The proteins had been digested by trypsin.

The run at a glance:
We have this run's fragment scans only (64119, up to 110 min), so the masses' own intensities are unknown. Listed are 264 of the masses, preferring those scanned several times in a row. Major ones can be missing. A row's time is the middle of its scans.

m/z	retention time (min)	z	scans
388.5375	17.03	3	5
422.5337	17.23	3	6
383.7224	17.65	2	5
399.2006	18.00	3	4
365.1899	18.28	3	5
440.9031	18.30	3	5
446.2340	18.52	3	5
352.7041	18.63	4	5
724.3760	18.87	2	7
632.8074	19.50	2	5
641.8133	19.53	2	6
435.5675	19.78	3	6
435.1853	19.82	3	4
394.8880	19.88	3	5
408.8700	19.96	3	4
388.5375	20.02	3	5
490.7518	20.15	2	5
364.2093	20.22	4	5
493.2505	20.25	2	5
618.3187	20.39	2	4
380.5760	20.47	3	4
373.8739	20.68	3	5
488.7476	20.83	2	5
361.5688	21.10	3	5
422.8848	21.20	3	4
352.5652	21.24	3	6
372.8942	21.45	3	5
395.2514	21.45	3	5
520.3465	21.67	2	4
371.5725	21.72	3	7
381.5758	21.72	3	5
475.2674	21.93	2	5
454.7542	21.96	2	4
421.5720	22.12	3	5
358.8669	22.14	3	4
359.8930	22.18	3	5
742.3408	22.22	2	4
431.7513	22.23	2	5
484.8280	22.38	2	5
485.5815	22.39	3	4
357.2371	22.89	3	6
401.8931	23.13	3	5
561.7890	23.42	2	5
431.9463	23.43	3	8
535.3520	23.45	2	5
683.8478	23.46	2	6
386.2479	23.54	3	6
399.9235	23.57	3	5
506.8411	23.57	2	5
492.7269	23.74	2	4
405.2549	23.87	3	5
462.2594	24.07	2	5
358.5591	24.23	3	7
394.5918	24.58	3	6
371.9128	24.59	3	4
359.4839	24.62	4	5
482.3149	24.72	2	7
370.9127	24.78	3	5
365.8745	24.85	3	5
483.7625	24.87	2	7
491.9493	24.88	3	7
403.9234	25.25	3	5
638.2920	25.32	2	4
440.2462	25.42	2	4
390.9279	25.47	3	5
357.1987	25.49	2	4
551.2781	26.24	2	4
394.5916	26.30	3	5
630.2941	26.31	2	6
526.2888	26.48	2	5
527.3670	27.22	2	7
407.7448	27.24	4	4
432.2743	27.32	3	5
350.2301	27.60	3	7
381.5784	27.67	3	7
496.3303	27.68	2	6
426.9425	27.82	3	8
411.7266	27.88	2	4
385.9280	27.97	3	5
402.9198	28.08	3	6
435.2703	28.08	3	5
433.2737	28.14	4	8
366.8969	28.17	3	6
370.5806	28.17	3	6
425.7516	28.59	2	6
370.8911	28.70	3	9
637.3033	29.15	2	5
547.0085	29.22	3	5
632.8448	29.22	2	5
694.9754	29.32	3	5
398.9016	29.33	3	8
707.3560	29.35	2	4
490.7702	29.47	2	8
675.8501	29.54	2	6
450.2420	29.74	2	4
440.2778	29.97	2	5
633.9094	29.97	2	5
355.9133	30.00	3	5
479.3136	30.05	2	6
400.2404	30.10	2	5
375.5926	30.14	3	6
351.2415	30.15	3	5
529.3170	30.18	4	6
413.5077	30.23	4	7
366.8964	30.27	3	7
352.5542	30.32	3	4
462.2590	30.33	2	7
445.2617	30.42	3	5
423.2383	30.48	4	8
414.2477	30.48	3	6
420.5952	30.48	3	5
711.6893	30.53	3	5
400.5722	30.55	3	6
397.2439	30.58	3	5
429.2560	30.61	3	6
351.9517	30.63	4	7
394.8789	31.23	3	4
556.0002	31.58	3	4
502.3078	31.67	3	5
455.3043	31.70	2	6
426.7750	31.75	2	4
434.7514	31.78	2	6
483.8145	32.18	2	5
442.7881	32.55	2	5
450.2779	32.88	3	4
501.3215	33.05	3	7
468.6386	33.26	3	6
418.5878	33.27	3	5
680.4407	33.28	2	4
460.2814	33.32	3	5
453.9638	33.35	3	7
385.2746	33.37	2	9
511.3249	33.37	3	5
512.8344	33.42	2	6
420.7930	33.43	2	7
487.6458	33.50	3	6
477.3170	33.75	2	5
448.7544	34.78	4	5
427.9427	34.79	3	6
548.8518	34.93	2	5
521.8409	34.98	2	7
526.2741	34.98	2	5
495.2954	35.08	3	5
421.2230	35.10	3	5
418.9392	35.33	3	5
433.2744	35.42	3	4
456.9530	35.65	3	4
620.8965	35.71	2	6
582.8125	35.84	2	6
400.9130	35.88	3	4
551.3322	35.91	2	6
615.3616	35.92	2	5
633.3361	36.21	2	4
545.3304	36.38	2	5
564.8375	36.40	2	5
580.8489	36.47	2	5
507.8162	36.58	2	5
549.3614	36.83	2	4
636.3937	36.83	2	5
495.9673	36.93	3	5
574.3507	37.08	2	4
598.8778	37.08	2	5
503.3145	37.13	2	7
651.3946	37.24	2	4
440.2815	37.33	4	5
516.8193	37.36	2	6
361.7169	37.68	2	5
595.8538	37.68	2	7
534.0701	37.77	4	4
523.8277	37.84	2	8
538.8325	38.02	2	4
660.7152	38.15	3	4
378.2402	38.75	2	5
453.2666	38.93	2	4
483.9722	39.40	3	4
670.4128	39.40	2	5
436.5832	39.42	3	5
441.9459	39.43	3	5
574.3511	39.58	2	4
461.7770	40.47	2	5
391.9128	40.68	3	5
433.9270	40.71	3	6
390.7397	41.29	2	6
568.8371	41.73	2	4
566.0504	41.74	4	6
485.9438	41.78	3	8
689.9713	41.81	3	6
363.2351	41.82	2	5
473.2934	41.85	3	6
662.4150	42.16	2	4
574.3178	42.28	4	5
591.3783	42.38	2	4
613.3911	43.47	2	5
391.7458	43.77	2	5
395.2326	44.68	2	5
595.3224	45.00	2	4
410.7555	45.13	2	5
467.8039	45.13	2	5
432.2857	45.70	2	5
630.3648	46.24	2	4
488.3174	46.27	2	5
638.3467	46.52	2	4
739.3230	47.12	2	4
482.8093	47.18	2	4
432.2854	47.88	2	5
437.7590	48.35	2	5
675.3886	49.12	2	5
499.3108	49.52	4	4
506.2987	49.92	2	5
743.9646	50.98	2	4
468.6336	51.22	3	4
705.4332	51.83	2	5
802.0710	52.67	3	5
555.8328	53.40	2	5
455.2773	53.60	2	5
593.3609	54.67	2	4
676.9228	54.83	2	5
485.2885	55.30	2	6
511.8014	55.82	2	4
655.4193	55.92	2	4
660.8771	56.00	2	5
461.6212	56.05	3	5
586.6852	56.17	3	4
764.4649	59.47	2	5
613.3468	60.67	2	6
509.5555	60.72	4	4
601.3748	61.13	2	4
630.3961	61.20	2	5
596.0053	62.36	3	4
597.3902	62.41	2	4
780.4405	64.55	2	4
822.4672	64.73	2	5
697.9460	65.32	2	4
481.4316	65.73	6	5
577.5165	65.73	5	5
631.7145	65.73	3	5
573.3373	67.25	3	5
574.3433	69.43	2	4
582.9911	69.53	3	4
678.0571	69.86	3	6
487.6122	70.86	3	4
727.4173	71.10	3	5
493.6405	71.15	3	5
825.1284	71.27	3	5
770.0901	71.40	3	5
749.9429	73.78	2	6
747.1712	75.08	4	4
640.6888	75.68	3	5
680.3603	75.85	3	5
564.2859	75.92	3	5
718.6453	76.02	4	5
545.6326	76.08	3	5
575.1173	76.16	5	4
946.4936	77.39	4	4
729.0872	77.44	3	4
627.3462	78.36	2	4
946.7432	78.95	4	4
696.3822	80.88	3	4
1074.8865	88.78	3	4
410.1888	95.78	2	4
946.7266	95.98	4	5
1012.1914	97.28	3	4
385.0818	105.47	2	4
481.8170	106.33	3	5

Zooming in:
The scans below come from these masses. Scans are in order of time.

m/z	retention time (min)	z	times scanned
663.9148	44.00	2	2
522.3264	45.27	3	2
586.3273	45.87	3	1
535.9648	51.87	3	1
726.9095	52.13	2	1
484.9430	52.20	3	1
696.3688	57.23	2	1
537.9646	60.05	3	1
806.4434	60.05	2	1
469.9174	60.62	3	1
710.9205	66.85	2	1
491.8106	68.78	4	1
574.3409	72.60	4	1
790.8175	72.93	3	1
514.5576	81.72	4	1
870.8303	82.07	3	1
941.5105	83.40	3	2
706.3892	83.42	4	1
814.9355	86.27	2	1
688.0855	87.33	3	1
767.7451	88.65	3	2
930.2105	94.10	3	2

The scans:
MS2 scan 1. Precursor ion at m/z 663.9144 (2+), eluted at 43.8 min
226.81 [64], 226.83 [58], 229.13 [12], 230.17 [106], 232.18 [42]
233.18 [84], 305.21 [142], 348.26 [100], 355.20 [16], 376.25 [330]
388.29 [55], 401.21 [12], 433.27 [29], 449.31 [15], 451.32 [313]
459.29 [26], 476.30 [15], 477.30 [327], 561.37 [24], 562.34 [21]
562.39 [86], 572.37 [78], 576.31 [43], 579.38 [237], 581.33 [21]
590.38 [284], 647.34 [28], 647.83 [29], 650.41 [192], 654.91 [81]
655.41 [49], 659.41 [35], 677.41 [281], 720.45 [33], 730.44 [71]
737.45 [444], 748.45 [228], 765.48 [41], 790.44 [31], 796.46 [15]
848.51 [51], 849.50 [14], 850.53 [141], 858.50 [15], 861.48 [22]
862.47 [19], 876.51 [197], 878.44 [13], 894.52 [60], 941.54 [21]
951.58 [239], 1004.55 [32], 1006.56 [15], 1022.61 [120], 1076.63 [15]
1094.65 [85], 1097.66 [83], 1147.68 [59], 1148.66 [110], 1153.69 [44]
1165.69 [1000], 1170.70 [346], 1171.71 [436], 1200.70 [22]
Proposed sequence: (tmtpro)-ATISAQK(tmtpro)
Probability correct: 0.99
Assignments: 451.32 = y1, 579.38 = y2, 650.41 = y3, 737.45 = y4, 850.53 = y5, 951.58 = y6, 376.25 = b1, 477.30 = b2, 590.38 = b3, 677.41 = b4, 748.45 = b5, 876.51 = b6, 561.37 = y2-H2O, 459.29 = b2-H2O, 572.37 = b3-H2O, 659.41 = b4-H2O, 730.44 = b5-H2O, 858.50 = b6-H2O, 348.26 = a1, 449.31 = a2, 720.45 = a5, 848.51 = a6, 654.91 = precursor-H2O²⁺, 655.41 = precursor-NH3²⁺, 305.21 = intact tag

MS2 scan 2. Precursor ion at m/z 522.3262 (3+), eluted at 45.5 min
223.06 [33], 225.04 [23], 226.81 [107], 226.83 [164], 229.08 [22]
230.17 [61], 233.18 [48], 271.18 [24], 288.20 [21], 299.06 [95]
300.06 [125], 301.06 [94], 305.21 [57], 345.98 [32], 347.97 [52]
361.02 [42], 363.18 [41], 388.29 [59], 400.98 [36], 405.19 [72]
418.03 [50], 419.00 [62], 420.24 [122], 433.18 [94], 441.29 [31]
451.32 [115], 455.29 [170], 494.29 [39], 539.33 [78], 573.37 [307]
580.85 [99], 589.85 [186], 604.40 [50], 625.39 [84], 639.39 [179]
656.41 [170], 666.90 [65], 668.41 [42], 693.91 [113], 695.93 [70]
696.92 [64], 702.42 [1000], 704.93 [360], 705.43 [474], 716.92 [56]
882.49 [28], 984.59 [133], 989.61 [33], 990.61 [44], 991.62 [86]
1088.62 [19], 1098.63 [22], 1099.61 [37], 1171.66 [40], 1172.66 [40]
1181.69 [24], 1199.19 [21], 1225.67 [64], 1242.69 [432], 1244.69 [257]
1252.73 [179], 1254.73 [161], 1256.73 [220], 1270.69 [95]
Proposed sequence: (tmtpro)-N(deam)GK(tmtpro)PATVLR
Probability correct: 0.98
Assignments: 288.20 = y2, 656.41 = y6, 573.37 = y8²⁺, 420.24 = b1, 455.29 = b3²⁺, 539.33 = b5²⁺, 589.85 = b6²⁺, 639.39 = b7²⁺, 695.93 = b8²⁺, 271.18 = y2-NH3, 580.85 = b6-H2O²⁺, 305.21 = intact tag

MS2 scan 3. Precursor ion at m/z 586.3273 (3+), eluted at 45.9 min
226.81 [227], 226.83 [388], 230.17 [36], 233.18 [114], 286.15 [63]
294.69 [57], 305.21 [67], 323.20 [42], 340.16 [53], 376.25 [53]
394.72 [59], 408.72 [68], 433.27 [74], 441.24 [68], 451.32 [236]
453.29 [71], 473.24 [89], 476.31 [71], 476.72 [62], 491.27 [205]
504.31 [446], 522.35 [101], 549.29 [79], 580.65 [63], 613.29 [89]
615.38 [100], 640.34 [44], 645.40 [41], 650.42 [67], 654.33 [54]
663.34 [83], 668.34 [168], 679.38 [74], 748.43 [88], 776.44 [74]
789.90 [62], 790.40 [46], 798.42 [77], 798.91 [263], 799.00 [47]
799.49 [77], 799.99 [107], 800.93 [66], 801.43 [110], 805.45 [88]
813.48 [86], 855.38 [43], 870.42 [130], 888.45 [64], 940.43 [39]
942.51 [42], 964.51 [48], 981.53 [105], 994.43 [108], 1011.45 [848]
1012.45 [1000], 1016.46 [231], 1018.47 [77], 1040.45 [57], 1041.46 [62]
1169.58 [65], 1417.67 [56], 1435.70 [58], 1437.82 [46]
Proposed sequence: (tmtpro)-RLYEDMGHK(tmtpro)
Probability correct: 0.90
Assignments: 451.32 = y1, 294.69 = y2²⁺, 645.40 = y3, 323.20 = y3²⁺, 776.44 = y4, 981.53 = b5, 491.27 = b5²⁺, 964.51 = b5-NH3, 580.65 = precursor-NH3³⁺, 305.21 = intact tag

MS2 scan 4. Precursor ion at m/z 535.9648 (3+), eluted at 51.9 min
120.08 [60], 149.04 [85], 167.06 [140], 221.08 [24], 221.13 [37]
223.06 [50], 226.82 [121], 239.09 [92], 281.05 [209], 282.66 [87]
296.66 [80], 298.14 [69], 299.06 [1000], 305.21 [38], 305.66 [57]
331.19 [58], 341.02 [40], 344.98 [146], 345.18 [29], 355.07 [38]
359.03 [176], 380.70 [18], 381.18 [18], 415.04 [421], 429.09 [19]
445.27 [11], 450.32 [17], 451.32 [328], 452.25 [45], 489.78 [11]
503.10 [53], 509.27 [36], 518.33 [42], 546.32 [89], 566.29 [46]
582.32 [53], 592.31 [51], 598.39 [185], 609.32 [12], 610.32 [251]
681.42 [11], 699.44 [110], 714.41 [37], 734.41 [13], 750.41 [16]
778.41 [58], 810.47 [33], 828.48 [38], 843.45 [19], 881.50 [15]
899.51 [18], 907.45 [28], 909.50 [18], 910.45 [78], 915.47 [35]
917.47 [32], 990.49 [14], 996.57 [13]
Proposed sequence: (tmtpro)-M(ox)GTPAETFK(tmtpro)
Probability correct: 0.99
Assignments: 451.32 = y1, 598.39 = y2, 699.44 = y3, 828.48 = y4, 899.51 = y5, 996.57 = y6, 452.25 = b1, 509.27 = b2, 610.32 = b3, 778.41 = b5, 907.45 = b6, 681.42 = y3-H2O, 810.47 = y4-H2O, 881.50 = y5-H2O, 489.78 = y6-H2O²⁺, 445.27 = b2-CH4SO, 546.32 = b3-CH4SO, 592.31 = b3-H2O, 714.41 = b5-CH4SO, 990.49 = b7-H2O, 582.32 = a3, 750.41 = a5, 298.14 = PAE internal, 120.08 = imm(F), 305.21 = intact tag

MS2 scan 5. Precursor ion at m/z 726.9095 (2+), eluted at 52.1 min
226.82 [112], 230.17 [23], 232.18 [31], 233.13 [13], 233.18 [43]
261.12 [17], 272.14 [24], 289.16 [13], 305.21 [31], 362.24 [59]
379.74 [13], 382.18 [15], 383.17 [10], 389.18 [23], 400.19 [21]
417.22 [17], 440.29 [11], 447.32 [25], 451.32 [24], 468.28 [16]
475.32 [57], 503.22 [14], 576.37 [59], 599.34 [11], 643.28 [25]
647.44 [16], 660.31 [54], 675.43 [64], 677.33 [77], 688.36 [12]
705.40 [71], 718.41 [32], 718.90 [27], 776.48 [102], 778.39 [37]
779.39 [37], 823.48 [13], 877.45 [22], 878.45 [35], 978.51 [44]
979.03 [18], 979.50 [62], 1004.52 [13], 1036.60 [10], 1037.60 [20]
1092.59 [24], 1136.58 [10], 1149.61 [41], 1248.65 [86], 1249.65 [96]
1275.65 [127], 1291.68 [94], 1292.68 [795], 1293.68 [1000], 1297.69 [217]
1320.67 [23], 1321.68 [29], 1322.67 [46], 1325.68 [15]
Proposed sequence: (tmtpro)-GLTVTPYQNR
Probability correct: 0.99
Assignments: 289.16 = y2, 417.22 = y3, 677.33 = y5, 778.39 = y6, 877.45 = y7, 362.24 = b1, 475.32 = b2, 576.37 = b3, 675.43 = b4, 776.48 = b5, 1036.60 = b7, 272.14 = y2-NH3, 400.19 = y3-NH3, 660.31 = y5-NH3, 447.32 = a2, 647.44 = a4, 305.21 = intact tag, 779.39 = y6 iso1

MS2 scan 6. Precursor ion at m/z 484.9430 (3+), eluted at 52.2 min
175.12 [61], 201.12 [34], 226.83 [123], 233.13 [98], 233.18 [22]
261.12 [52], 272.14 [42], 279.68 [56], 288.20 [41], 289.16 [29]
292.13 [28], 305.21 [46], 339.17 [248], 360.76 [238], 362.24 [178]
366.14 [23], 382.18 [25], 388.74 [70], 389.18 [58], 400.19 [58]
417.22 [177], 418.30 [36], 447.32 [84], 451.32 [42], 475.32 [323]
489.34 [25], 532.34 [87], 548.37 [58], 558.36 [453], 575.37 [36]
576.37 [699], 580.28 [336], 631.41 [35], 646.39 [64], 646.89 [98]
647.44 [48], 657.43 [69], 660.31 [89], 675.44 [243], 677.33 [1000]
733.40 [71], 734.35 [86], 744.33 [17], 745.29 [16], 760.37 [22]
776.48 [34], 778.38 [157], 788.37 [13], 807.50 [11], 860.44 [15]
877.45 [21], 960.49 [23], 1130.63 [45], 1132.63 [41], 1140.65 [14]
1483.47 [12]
The same neutral mass as scan 5, in a different charge state and at about the same time. Shared peaks include scan 5's b3, b4, b5, y2, y3, y5, y6 and y7.
Proposed sequence: (tmtpro)-GLTVTPYQNR
Probability correct: 0.99
Assignments: 175.12 = y1, 289.16 = y2, 417.22 = y3, 580.28 = y4, 677.33 = y5, 339.17 = y5²⁺, 778.38 = y6, 877.45 = y7, 362.24 = b1, 475.32 = b2, 576.37 = b3, 675.44 = b4, 776.48 = b5, 272.14 = y2-NH3, 400.19 = y3-NH3, 660.31 = y5-NH3, 760.37 = y6-H2O, 960.49 = y8-H2O, 558.36 = b3-H2O, 657.43 = b4-H2O, 447.32 = a2, 548.37 = a3, 201.12 = TV internal, 233.13 = PY-CO internal, 261.12 = PY internal, 292.13 = YQ internal, 389.18 = PYQ internal, 305.21 = intact tag

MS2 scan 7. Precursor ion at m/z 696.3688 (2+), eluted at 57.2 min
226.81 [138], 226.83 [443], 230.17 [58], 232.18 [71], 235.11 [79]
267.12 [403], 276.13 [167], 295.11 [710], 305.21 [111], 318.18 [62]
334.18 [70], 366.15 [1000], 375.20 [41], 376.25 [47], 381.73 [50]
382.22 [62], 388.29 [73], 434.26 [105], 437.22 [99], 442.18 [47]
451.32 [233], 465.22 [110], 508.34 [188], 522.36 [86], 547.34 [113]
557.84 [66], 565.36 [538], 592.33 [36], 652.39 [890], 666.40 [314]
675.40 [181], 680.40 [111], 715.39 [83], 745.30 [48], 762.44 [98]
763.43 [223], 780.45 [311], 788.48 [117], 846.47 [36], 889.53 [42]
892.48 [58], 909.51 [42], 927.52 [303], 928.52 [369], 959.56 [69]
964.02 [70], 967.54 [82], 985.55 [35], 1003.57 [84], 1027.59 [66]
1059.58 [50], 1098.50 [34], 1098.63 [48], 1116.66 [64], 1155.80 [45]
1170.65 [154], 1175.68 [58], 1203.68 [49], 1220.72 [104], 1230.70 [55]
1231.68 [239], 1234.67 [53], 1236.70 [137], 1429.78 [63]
Proposed sequence: MYAVFQSGGK(tmtpro)
Probability correct: 0.99
Assignments: 451.32 = y1, 508.34 = y2, 565.36 = y3, 652.39 = y4, 780.45 = y5, 927.52 = y6, 295.11 = b2, 366.15 = b3, 465.22 = b4, 762.44 = y5-H2O, 763.43 = y5-NH3, 381.73 = y5-H2O²⁺, 909.51 = y6-H2O, 267.12 = a2, 437.22 = a4, 235.11 = YA internal, 276.13 = FQ internal, 318.18 = AVF internal, 334.18 = YAV internal, 375.20 = VFQ internal, 305.21 = intact tag

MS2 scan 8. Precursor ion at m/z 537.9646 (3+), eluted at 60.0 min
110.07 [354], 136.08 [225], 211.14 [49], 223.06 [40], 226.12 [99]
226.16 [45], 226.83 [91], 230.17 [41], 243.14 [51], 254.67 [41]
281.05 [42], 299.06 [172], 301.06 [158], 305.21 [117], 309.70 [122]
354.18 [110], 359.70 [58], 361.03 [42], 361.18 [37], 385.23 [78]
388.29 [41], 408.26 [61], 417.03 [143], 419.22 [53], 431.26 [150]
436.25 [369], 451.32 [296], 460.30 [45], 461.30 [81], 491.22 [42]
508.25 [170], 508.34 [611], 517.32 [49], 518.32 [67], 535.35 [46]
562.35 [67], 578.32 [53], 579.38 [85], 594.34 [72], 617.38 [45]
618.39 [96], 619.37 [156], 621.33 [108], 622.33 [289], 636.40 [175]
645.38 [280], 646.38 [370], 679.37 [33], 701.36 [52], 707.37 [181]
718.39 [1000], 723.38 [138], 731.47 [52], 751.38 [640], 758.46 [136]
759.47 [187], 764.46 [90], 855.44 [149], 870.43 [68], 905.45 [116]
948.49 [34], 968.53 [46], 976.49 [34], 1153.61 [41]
Proposed sequence: (tmtpro)-MWEPGAQGK(tmtpro)
Probability correct: 0.99
Assignments: 451.32 = y1, 226.16 = y1²⁺, 508.34 = y2, 254.67 = y2²⁺, 636.40 = y3, 764.46 = y5, 431.26 = y6²⁺, 436.25 = b1, 622.33 = b2, 751.38 = b3, 905.45 = b5, 976.49 = b6, 618.39 = y3-H2O, 619.37 = y3-NH3, 408.26 = a1, 594.34 = a2, 723.38 = a3, 948.49 = a6, 226.12 = PGA internal, 354.18 = PGAQ internal, 305.21 = intact tag
Likely interfering peptide: (tmtpro)-GVGQIHPIFADR, 3+, precursor 538.64. Ions: 361.18 = y3, 461.30 = b2, 508.25 = y4, 518.32 = b3, 621.33 = y5, 646.38 = b4, 718.39 = y6, 759.47 = b5, 855.44 = y7, 968.53 = y8, 1153.61 = y10

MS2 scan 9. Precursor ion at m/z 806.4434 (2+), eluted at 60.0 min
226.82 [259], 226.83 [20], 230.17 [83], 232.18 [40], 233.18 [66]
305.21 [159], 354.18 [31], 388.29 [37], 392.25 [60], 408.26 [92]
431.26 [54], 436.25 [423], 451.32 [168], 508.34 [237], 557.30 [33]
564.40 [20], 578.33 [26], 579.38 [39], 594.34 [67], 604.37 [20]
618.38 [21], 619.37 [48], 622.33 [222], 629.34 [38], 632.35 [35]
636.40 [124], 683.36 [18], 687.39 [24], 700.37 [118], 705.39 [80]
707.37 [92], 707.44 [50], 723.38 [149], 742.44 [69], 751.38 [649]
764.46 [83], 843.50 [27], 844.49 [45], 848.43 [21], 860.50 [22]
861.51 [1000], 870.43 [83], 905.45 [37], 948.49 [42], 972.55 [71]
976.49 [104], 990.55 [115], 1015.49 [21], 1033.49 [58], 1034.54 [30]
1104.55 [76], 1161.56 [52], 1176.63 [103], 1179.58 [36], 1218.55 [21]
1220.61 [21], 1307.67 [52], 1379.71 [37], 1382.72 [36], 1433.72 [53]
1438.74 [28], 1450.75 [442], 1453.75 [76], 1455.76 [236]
Same neutral mass as scan 8, at another charge and at about the same time. Shared peaks include scan 8's b3, b5, b6, y1, y2, y3, y5 and y6²⁺.
Proposed sequence: (tmtpro)-MWEPGAQGK(tmtpro)
Probability correct: 0.99
Assignments: 451.32 = y1, 508.34 = y2, 636.40 = y3, 707.44 = y4, 764.46 = y5, 861.51 = y6, 431.26 = y6²⁺, 990.55 = y7, 1176.63 = y8, 436.25 = b1, 622.33 = b2, 751.38 = b3, 848.43 = b4, 905.45 = b5, 976.49 = b6, 1104.55 = b7, 1161.56 = b8, 618.38 = y3-H2O, 619.37 = y3-NH3, 844.49 = y6-NH3, 972.55 = y7-H2O, 408.26 = a1, 594.34 = a2, 723.38 = a3, 948.49 = a6, 354.18 = PGAQ internal, 305.21 = intact tag

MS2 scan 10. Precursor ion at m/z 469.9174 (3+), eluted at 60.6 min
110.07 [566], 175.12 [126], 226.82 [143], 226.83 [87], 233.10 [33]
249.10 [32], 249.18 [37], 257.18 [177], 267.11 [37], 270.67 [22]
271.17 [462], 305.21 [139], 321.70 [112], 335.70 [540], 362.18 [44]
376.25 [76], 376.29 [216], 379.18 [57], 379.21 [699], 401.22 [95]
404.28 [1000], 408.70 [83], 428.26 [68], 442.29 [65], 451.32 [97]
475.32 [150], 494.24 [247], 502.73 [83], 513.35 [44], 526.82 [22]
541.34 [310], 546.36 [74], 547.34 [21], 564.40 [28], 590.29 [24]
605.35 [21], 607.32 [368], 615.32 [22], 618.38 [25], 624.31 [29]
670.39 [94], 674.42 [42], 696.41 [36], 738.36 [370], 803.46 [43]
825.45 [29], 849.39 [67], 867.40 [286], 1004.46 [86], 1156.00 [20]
Proposed sequence: (tmtpro)-VHEMLDGFR
Probability correct: 0.99
Assignments: 175.12 = y1, 379.21 = y3, 494.24 = y4, 607.32 = y5, 738.36 = y6, 867.40 = y7, 1004.46 = y8, 502.73 = y8²⁺, 404.28 = b1, 541.34 = b2, 271.17 = b2²⁺, 670.39 = b3, 335.70 = b3²⁺, 401.22 = b4²⁺, 362.18 = y3-NH3, 590.29 = y5-NH3, 849.39 = y7-H2O, 376.29 = a1, 513.35 = a2, 249.10 = HE-H2O internal, 267.11 = HE internal, 110.07 = imm(H), 305.21 = intact tag

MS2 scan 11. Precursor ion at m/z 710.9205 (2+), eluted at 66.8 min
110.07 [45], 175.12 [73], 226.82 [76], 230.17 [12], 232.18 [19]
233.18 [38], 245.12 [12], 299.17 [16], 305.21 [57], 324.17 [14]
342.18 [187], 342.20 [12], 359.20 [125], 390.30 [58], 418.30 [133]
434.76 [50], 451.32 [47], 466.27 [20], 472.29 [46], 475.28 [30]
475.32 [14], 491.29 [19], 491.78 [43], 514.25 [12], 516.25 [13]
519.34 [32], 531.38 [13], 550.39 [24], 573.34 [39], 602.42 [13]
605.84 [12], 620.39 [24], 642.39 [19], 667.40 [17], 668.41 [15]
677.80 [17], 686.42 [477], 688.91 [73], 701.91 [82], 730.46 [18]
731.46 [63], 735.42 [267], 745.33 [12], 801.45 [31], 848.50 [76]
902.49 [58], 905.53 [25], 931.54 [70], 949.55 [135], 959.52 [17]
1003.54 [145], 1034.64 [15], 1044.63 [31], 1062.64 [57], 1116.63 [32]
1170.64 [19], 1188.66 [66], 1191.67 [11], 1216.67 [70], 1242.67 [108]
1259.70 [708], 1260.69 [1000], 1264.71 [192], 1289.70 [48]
Proposed sequence: (tmtpro)-LTTDITLPSR
Probability correct: 0.99
Assignments: 175.12 = y1, 359.20 = y3, 472.29 = y4, 573.34 = y5, 686.42 = y6, 801.45 = y7, 902.49 = y8, 1003.54 = y9, 418.30 = b1, 519.34 = b2, 620.39 = b3, 735.42 = b4, 848.50 = b5, 949.55 = b6, 1062.64 = b7, 245.12 = y2-NH3, 342.18 = y3-NH3, 668.41 = y6-H2O, 931.54 = b6-H2O, 1044.63 = b7-H2O, 390.30 = a1, 1034.64 = a7, 701.91 = precursor-H2O²⁺, 305.21 = intact tag

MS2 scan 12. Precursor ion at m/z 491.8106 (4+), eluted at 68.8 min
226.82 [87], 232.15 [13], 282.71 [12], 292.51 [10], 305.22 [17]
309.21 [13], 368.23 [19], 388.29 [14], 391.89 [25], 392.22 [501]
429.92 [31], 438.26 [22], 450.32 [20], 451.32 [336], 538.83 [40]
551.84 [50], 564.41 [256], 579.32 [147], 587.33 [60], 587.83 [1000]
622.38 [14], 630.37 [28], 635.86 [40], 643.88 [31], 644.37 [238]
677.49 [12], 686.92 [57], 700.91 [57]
Proposed sequence: (tmtpro)-RREELADLILK(tmtpro)
Probability correct: 0.95
Assignments: 451.32 = y1, 564.41 = y2, 282.71 = y2²⁺, 677.49 = y3, 309.21 = b2²⁺, 438.26 = b4²⁺, 292.51 = b4³⁺, 587.83 = b7²⁺, 392.22 = b7³⁺, 644.37 = b8²⁺, 429.92 = b8³⁺, 700.91 = b9²⁺, 579.32 = b7-NH3²⁺, 635.86 = b8-NH3²⁺, 305.22 = intact tag

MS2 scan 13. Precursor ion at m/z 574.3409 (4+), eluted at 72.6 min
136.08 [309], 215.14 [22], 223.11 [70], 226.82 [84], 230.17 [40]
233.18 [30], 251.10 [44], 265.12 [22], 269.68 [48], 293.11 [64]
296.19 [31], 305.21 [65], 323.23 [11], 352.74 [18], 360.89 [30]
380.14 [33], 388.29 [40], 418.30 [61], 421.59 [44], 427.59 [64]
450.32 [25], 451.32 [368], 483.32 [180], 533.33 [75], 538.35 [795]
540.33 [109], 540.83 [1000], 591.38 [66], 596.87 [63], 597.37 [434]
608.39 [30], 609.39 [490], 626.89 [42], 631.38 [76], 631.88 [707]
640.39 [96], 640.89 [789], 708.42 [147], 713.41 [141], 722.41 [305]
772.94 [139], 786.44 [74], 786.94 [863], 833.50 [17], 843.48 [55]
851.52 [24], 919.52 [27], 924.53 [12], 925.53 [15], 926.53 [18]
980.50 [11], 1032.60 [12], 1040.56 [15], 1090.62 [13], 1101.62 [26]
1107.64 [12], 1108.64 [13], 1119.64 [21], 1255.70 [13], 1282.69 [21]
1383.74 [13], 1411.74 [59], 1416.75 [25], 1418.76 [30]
Proposed sequence: (tmtpro)-LDK(tmtpro)DISYELASK(tmtpro)
Probability correct: 0.99
Assignments: 451.32 = y1, 538.35 = y2, 269.68 = y2²⁺, 609.39 = y3, 851.52 = y5, 418.30 = b1, 533.33 = b2, 483.32 = b3²⁺, 540.83 = b4²⁺, 597.37 = b5²⁺, 640.89 = b6²⁺, 786.94 = b8²⁺, 843.48 = b9²⁺, 591.38 = y3-H2O, 296.19 = y3-H2O²⁺, 352.74 = y4-H2O²⁺, 833.50 = y5-H2O, 631.88 = b6-H2O²⁺, 713.41 = b7-H2O²⁺, 223.11 = SY-CO internal, 251.10 = SY internal, 265.12 = YE-CO internal, 293.11 = YE internal, 380.14 = SYE internal, 136.08 = imm(Y), 305.21 = intact tag

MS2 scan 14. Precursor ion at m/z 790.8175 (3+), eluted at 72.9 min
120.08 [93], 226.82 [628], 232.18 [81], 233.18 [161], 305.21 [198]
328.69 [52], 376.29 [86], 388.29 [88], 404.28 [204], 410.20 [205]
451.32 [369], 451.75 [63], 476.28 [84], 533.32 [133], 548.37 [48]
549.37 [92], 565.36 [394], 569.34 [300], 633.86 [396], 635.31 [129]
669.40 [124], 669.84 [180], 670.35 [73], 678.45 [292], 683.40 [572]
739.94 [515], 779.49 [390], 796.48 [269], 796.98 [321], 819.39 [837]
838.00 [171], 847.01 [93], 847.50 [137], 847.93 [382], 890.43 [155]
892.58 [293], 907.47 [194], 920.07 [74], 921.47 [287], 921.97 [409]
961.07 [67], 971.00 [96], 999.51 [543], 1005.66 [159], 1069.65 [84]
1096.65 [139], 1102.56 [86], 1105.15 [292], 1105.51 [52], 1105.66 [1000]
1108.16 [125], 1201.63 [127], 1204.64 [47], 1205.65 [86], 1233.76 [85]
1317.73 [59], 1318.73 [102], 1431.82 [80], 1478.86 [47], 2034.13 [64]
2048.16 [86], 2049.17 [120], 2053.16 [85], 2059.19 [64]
Proposed sequence: (tmtpro)-VQ(deam)GK(tmtpro)DEVILTLNK(tmtpro)
Probability correct: 0.99
Assignments: 451.32 = y1, 565.36 = y2, 678.45 = y3, 779.49 = y4, 892.58 = y5, 1005.66 = y6, 1233.76 = y8, 404.28 = b1, 533.32 = b2, 569.34 = b5²⁺, 633.86 = b6²⁺, 683.40 = b7²⁺, 1478.86 = b8, 739.94 = b8²⁺, 796.48 = b9²⁺, 847.01 = b10²⁺, 838.00 = b10-H2O²⁺, 376.29 = a1, 305.21 = intact tag, 796.98 = b9²⁺ iso1, 847.50 = b10²⁺ iso1

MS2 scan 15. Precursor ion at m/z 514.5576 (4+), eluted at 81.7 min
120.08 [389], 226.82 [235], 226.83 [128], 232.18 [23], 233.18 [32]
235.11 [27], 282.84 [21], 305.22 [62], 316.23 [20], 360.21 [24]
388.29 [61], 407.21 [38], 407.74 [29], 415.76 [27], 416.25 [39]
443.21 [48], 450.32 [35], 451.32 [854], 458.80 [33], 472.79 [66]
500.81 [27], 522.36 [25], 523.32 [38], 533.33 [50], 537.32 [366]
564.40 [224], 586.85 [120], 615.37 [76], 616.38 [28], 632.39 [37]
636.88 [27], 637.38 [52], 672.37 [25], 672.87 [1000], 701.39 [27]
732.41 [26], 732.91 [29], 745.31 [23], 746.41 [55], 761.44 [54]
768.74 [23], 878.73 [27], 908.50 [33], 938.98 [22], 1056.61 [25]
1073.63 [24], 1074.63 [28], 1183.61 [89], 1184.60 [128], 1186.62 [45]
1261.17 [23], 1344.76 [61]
Proposed sequence: (tmtpro)-REQLLEVGDFLK(tmtpro)
Probability correct: 0.99
Assignments: 451.32 = y1, 564.40 = y2, 416.25 = b4²⁺, 472.79 = b5²⁺, 1073.63 = b6, 537.32 = b6²⁺, 586.85 = b7²⁺, 615.37 = b8²⁺, 672.87 = b9²⁺, 746.41 = b10²⁺, 701.39 = b3-NH3, 407.74 = b4-NH3²⁺, 1056.61 = b6-NH3, 120.08 = imm(F), 305.22 = intact tag, 1074.63 = b6 iso1

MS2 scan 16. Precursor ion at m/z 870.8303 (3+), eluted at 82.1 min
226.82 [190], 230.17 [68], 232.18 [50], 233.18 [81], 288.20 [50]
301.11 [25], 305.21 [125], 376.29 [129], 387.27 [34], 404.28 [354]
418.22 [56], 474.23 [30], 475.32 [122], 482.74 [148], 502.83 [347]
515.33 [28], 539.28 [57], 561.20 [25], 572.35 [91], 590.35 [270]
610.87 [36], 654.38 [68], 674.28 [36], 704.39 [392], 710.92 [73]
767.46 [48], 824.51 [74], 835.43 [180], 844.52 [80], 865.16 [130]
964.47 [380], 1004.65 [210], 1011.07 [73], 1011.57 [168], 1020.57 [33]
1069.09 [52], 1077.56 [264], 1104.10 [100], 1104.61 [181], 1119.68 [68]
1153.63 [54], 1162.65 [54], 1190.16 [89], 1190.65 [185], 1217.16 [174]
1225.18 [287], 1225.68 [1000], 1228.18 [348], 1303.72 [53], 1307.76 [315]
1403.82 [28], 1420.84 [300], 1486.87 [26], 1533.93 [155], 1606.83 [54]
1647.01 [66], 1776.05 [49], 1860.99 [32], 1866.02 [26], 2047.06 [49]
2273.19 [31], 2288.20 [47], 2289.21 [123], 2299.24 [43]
Proposed sequence: (tmtpro)-VADNMELILSTDK(tmtpro)GQVIR
Probability correct: 0.99
Assignments: 288.20 = y2, 387.27 = y3, 515.33 = y4, 572.35 = y5, 1004.65 = y6, 502.83 = y6²⁺, 1119.68 = y7, 610.87 = y8²⁺, 1307.76 = y9, 654.38 = y9²⁺, 1420.84 = y10, 710.92 = y10²⁺, 1533.93 = y11, 767.46 = y11²⁺, 1647.01 = y12, 1776.05 = y13, 1011.07 = y15²⁺, 1104.10 = y17²⁺, 404.28 = b1, 475.32 = b2, 590.35 = b3, 704.39 = b4, 835.43 = b5, 964.47 = b6, 1077.56 = b7, 1190.65 = b8, 1303.72 = b9, 1606.83 = b12, 1403.82 = y10-NH3, 1153.63 = b16-NH3²⁺, 376.29 = a1, 1162.65 = a8, 865.16 = precursor-NH3³⁺, 301.11 = ADN internal, 305.21 = intact tag, 1011.57 = y15²⁺ iso1, 1104.61 = y17²⁺ iso1

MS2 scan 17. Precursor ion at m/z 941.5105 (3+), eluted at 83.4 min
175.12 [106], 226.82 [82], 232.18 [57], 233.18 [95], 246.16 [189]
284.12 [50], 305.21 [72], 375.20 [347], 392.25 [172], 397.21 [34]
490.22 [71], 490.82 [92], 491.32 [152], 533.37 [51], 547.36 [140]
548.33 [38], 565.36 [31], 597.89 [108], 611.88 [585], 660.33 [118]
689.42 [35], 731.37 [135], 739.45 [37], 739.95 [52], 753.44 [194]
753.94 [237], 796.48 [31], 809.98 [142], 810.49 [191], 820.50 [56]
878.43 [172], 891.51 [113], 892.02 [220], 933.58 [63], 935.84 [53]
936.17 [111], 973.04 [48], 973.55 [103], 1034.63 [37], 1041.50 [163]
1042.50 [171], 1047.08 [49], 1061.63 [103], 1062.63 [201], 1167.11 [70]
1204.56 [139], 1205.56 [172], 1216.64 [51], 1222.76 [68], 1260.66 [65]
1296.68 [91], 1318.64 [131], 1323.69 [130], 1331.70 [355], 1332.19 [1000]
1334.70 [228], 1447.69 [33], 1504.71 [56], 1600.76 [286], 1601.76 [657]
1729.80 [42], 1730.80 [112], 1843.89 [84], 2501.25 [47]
Proposed sequence: (tmtpro)-SVGK(tmtpro)LEPGELYYFAGIDEAR
Probability correct: 0.99
Assignments: 175.12 = y1, 246.16 = y2, 375.20 = y3, 490.22 = y4, 660.33 = y6, 731.37 = y7, 878.43 = y8, 1041.50 = y9, 1204.56 = y10, 1600.76 = y14, 1729.80 = y15, 392.25 = b1, 491.32 = b2, 490.82 = b4²⁺, 547.36 = b5²⁺, 1222.76 = b6, 611.88 = b6²⁺, 753.44 = b9²⁺, 809.98 = b10²⁺, 891.51 = b11²⁺, 973.04 = b12²⁺, 935.84 = precursor-NH3³⁺, 284.12 = EPG internal, 397.21 = LEPG internal, 305.21 = intact tag, 753.94 = b9²⁺ iso1, 810.49 = b10²⁺ iso1, 892.02 = b11²⁺ iso1, 936.17 = precursor-NH3³⁺ iso1, 973.55 = b12²⁺ iso1, 1042.50 = y9 iso1, 1205.56 = y10 iso1

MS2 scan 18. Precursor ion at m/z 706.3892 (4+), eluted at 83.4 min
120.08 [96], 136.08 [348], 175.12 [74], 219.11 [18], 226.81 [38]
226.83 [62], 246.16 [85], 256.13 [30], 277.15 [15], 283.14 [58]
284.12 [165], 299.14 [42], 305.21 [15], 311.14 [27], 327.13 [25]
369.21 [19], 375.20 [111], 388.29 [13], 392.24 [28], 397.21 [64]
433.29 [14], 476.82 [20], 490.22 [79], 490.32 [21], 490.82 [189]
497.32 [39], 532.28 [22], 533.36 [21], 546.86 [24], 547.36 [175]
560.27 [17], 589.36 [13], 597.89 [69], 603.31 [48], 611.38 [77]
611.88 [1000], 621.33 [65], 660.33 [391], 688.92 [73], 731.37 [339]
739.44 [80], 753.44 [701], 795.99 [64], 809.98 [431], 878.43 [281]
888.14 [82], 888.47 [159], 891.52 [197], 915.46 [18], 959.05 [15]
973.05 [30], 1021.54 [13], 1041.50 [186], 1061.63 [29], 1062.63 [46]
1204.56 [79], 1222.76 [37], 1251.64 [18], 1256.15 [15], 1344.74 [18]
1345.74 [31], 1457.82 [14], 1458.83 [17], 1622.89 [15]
Same neutral mass as scan 17, at another charge and at about the same time. Recurring here: that scan's y2, y3, y4, y6, y7, y8, y9 and y10.
Proposed sequence: (tmtpro)-SVGK(tmtpro)LEPGELYYFAGIDEAR
Probability correct: 0.90
Assignments: 175.12 = y1, 246.16 = y2, 375.20 = y3, 490.22 = y4, 603.31 = y5, 660.33 = y6, 731.37 = y7, 878.43 = y8, 1041.50 = y9, 1204.56 = y10, 392.24 = b1, 490.82 = b4²⁺, 547.36 = b5²⁺, 1222.76 = b6, 611.88 = b6²⁺, 688.92 = b8²⁺, 753.44 = b9²⁺, 809.98 = b10²⁺, 891.52 = b11²⁺, 973.05 = b12²⁺, 219.11 = FA internal, 277.15 = LY internal, 283.14 = YF-CO internal, 284.12 = EPG internal, 299.14 = YY-CO internal, 311.14 = YF internal, 327.13 = YY internal, 397.21 = LEPG internal, 560.27 = PGELY internal, 120.08 = imm(F), 136.08 = imm(Y), 305.21 = intact tag

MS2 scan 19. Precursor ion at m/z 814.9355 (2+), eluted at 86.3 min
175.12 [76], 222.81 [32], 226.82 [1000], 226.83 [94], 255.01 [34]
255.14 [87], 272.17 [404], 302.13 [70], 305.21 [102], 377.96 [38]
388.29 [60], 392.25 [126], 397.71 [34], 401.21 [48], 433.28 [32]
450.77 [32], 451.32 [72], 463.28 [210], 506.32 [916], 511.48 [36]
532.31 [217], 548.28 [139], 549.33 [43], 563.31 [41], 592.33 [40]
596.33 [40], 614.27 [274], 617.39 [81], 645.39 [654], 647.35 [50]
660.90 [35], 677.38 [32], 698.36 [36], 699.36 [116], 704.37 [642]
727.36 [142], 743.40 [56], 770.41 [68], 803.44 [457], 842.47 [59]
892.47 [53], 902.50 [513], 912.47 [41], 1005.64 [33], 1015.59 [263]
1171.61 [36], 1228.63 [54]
Proposed sequence: unknown

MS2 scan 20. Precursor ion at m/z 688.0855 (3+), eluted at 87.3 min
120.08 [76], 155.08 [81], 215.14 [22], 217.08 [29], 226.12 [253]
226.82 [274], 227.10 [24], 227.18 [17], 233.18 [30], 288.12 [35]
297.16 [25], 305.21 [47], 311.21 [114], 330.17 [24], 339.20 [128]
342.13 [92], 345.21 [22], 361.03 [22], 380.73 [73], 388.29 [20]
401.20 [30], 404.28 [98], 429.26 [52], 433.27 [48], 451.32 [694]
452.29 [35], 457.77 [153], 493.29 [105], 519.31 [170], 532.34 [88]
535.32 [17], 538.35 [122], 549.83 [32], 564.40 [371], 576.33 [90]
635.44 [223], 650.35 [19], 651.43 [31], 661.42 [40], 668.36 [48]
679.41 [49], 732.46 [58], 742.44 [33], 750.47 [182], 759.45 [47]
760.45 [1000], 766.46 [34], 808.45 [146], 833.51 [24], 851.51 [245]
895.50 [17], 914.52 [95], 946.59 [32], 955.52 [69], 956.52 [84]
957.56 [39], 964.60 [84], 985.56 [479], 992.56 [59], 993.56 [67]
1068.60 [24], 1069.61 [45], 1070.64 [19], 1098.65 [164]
Proposed sequence: (tmtpro)-VN(deam)GIAPGAILTDALK(tmtpro)
Probability correct: 0.99
Assignments: 451.32 = y1, 564.40 = y2, 635.44 = y3, 750.47 = y4, 851.51 = y5, 964.60 = y6, 404.28 = b1, 519.31 = b2, 576.33 = b3, 760.45 = b5, 914.52 = b7, 985.56 = b8, 1098.65 = b9, 732.46 = y4-H2O, 833.51 = y5-H2O, 946.59 = y6-H2O, 742.44 = b5-H2O, 957.56 = a8, 155.08 = PG internal, 215.14 = LT internal, 217.08 = TD internal, 226.12 = APG internal, 227.18 = IL internal, 288.12 = TDA internal, 297.16 = APGA internal, 330.17 = LTD internal, 339.20 = GIAP internal, 401.20 = LTDA internal, 452.29 = PGAIL internal, 305.21 = intact tag

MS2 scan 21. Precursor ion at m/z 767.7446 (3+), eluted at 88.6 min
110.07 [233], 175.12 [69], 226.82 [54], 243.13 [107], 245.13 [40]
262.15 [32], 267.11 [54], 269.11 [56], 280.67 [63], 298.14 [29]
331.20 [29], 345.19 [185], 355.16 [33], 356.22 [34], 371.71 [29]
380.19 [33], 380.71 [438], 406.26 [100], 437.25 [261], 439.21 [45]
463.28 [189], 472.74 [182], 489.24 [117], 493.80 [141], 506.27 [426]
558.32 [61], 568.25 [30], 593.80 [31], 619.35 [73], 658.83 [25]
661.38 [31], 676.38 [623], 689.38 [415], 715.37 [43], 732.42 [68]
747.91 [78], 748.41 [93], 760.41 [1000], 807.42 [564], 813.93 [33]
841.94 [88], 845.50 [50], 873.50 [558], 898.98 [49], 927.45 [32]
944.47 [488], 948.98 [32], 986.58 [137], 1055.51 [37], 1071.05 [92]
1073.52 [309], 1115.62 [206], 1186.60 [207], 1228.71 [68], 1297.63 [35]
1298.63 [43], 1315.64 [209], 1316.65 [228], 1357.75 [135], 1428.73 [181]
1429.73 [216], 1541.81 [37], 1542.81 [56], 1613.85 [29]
Proposed sequence: (tmtpro)-TGPEAILELEHMGLPFSR
Probability correct: 0.99
Assignments: 175.12 = y1, 262.15 = y2, 506.27 = y4, 619.35 = y5, 676.38 = y6, 807.42 = y7, 944.47 = y8, 472.74 = y8²⁺, 1073.52 = y9, 1186.60 = y10, 593.80 = y10²⁺, 1315.64 = y11, 1428.73 = y12, 1541.81 = y13, 406.26 = b1, 463.28 = b2, 689.38 = b4, 760.41 = b5, 873.50 = b6, 986.58 = b7, 1115.62 = b8, 1228.71 = b9, 1357.75 = b10, 747.91 = b11²⁺, 841.94 = b13²⁺, 245.13 = y2-NH3, 489.24 = y4-NH3, 927.45 = y8-NH3, 1055.51 = y9-H2O, 1297.63 = y11-H2O, 661.38 = a4, 732.42 = a5, 845.50 = a6, 243.13 = LE internal, 267.11 = EH internal, 269.11 = HM internal, 298.14 = PEA internal, 355.16 = GPEA internal, 356.22 = ILE internal, 439.21 = HMGL internal, 110.07 = imm(H), 748.41 = b11²⁺ iso1, 1298.63 = y11-H2O iso1, 1316.65 = y11 iso1, 1429.73 = y12 iso1, 1542.81 = y13 iso1

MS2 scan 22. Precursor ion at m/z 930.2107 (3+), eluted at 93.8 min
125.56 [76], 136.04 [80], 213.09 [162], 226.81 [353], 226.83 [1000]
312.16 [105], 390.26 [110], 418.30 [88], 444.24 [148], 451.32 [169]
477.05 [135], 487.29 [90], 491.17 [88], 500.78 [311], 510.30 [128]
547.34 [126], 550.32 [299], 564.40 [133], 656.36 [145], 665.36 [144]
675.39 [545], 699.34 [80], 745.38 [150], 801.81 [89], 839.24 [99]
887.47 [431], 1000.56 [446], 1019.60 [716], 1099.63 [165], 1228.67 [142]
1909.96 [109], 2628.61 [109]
Proposed sequence: (tmtpro)-LQ(deam)QPDIVETLITLPETQLK(tmtpro)
Probability correct: 0.95
Assignments: 451.32 = y1, 564.40 = y2, 1019.60 = y6, 510.30 = y6²⁺, 418.30 = b1, 547.34 = b2, 675.39 = b3, 887.47 = b5, 1000.56 = b6, 1099.63 = b7, 1228.67 = b8, 213.09 = PD internal

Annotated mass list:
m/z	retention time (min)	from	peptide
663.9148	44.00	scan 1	(tmtpro)-ATISAQK(tmtpro)
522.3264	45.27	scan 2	(tmtpro)-N(deam)GK(tmtpro)PATVLR
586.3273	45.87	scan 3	(tmtpro)-RLYEDMGHK(tmtpro)
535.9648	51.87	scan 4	(tmtpro)-M(ox)GTPAETFK(tmtpro)
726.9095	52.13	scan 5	(tmtpro)-GLTVTPYQNR
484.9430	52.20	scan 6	(tmtpro)-GLTVTPYQNR
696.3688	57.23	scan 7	MYAVFQSGGK(tmtpro)
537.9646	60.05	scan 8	(tmtpro)-MWEPGAQGK(tmtpro)
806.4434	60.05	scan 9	(tmtpro)-MWEPGAQGK(tmtpro)
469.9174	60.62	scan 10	(tmtpro)-VHEMLDGFR
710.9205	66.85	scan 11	(tmtpro)-LTTDITLPSR
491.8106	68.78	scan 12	(tmtpro)-RREELADLILK(tmtpro)
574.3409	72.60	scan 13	(tmtpro)-LDK(tmtpro)DISYELASK(tmtpro)
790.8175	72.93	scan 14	(tmtpro)-VQ(deam)GK(tmtpro)DEVILTLNK(tmtpro)
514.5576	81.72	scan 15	(tmtpro)-REQLLEVGDFLK(tmtpro)
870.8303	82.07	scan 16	(tmtpro)-VADNMELILSTDK(tmtpro)GQVIR
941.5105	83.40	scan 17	(tmtpro)-SVGK(tmtpro)LEPGELYYFAGIDEAR
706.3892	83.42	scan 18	(tmtpro)-SVGK(tmtpro)LEPGELYYFAGIDEAR
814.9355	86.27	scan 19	no label
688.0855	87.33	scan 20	(tmtpro)-VN(deam)GIAPGAILTDALK(tmtpro)
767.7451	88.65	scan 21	(tmtpro)-TGPEAILELEHMGLPFSR
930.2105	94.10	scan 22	(tmtpro)-LQ(deam)QPDIVETLITLPETQLK(tmtpro)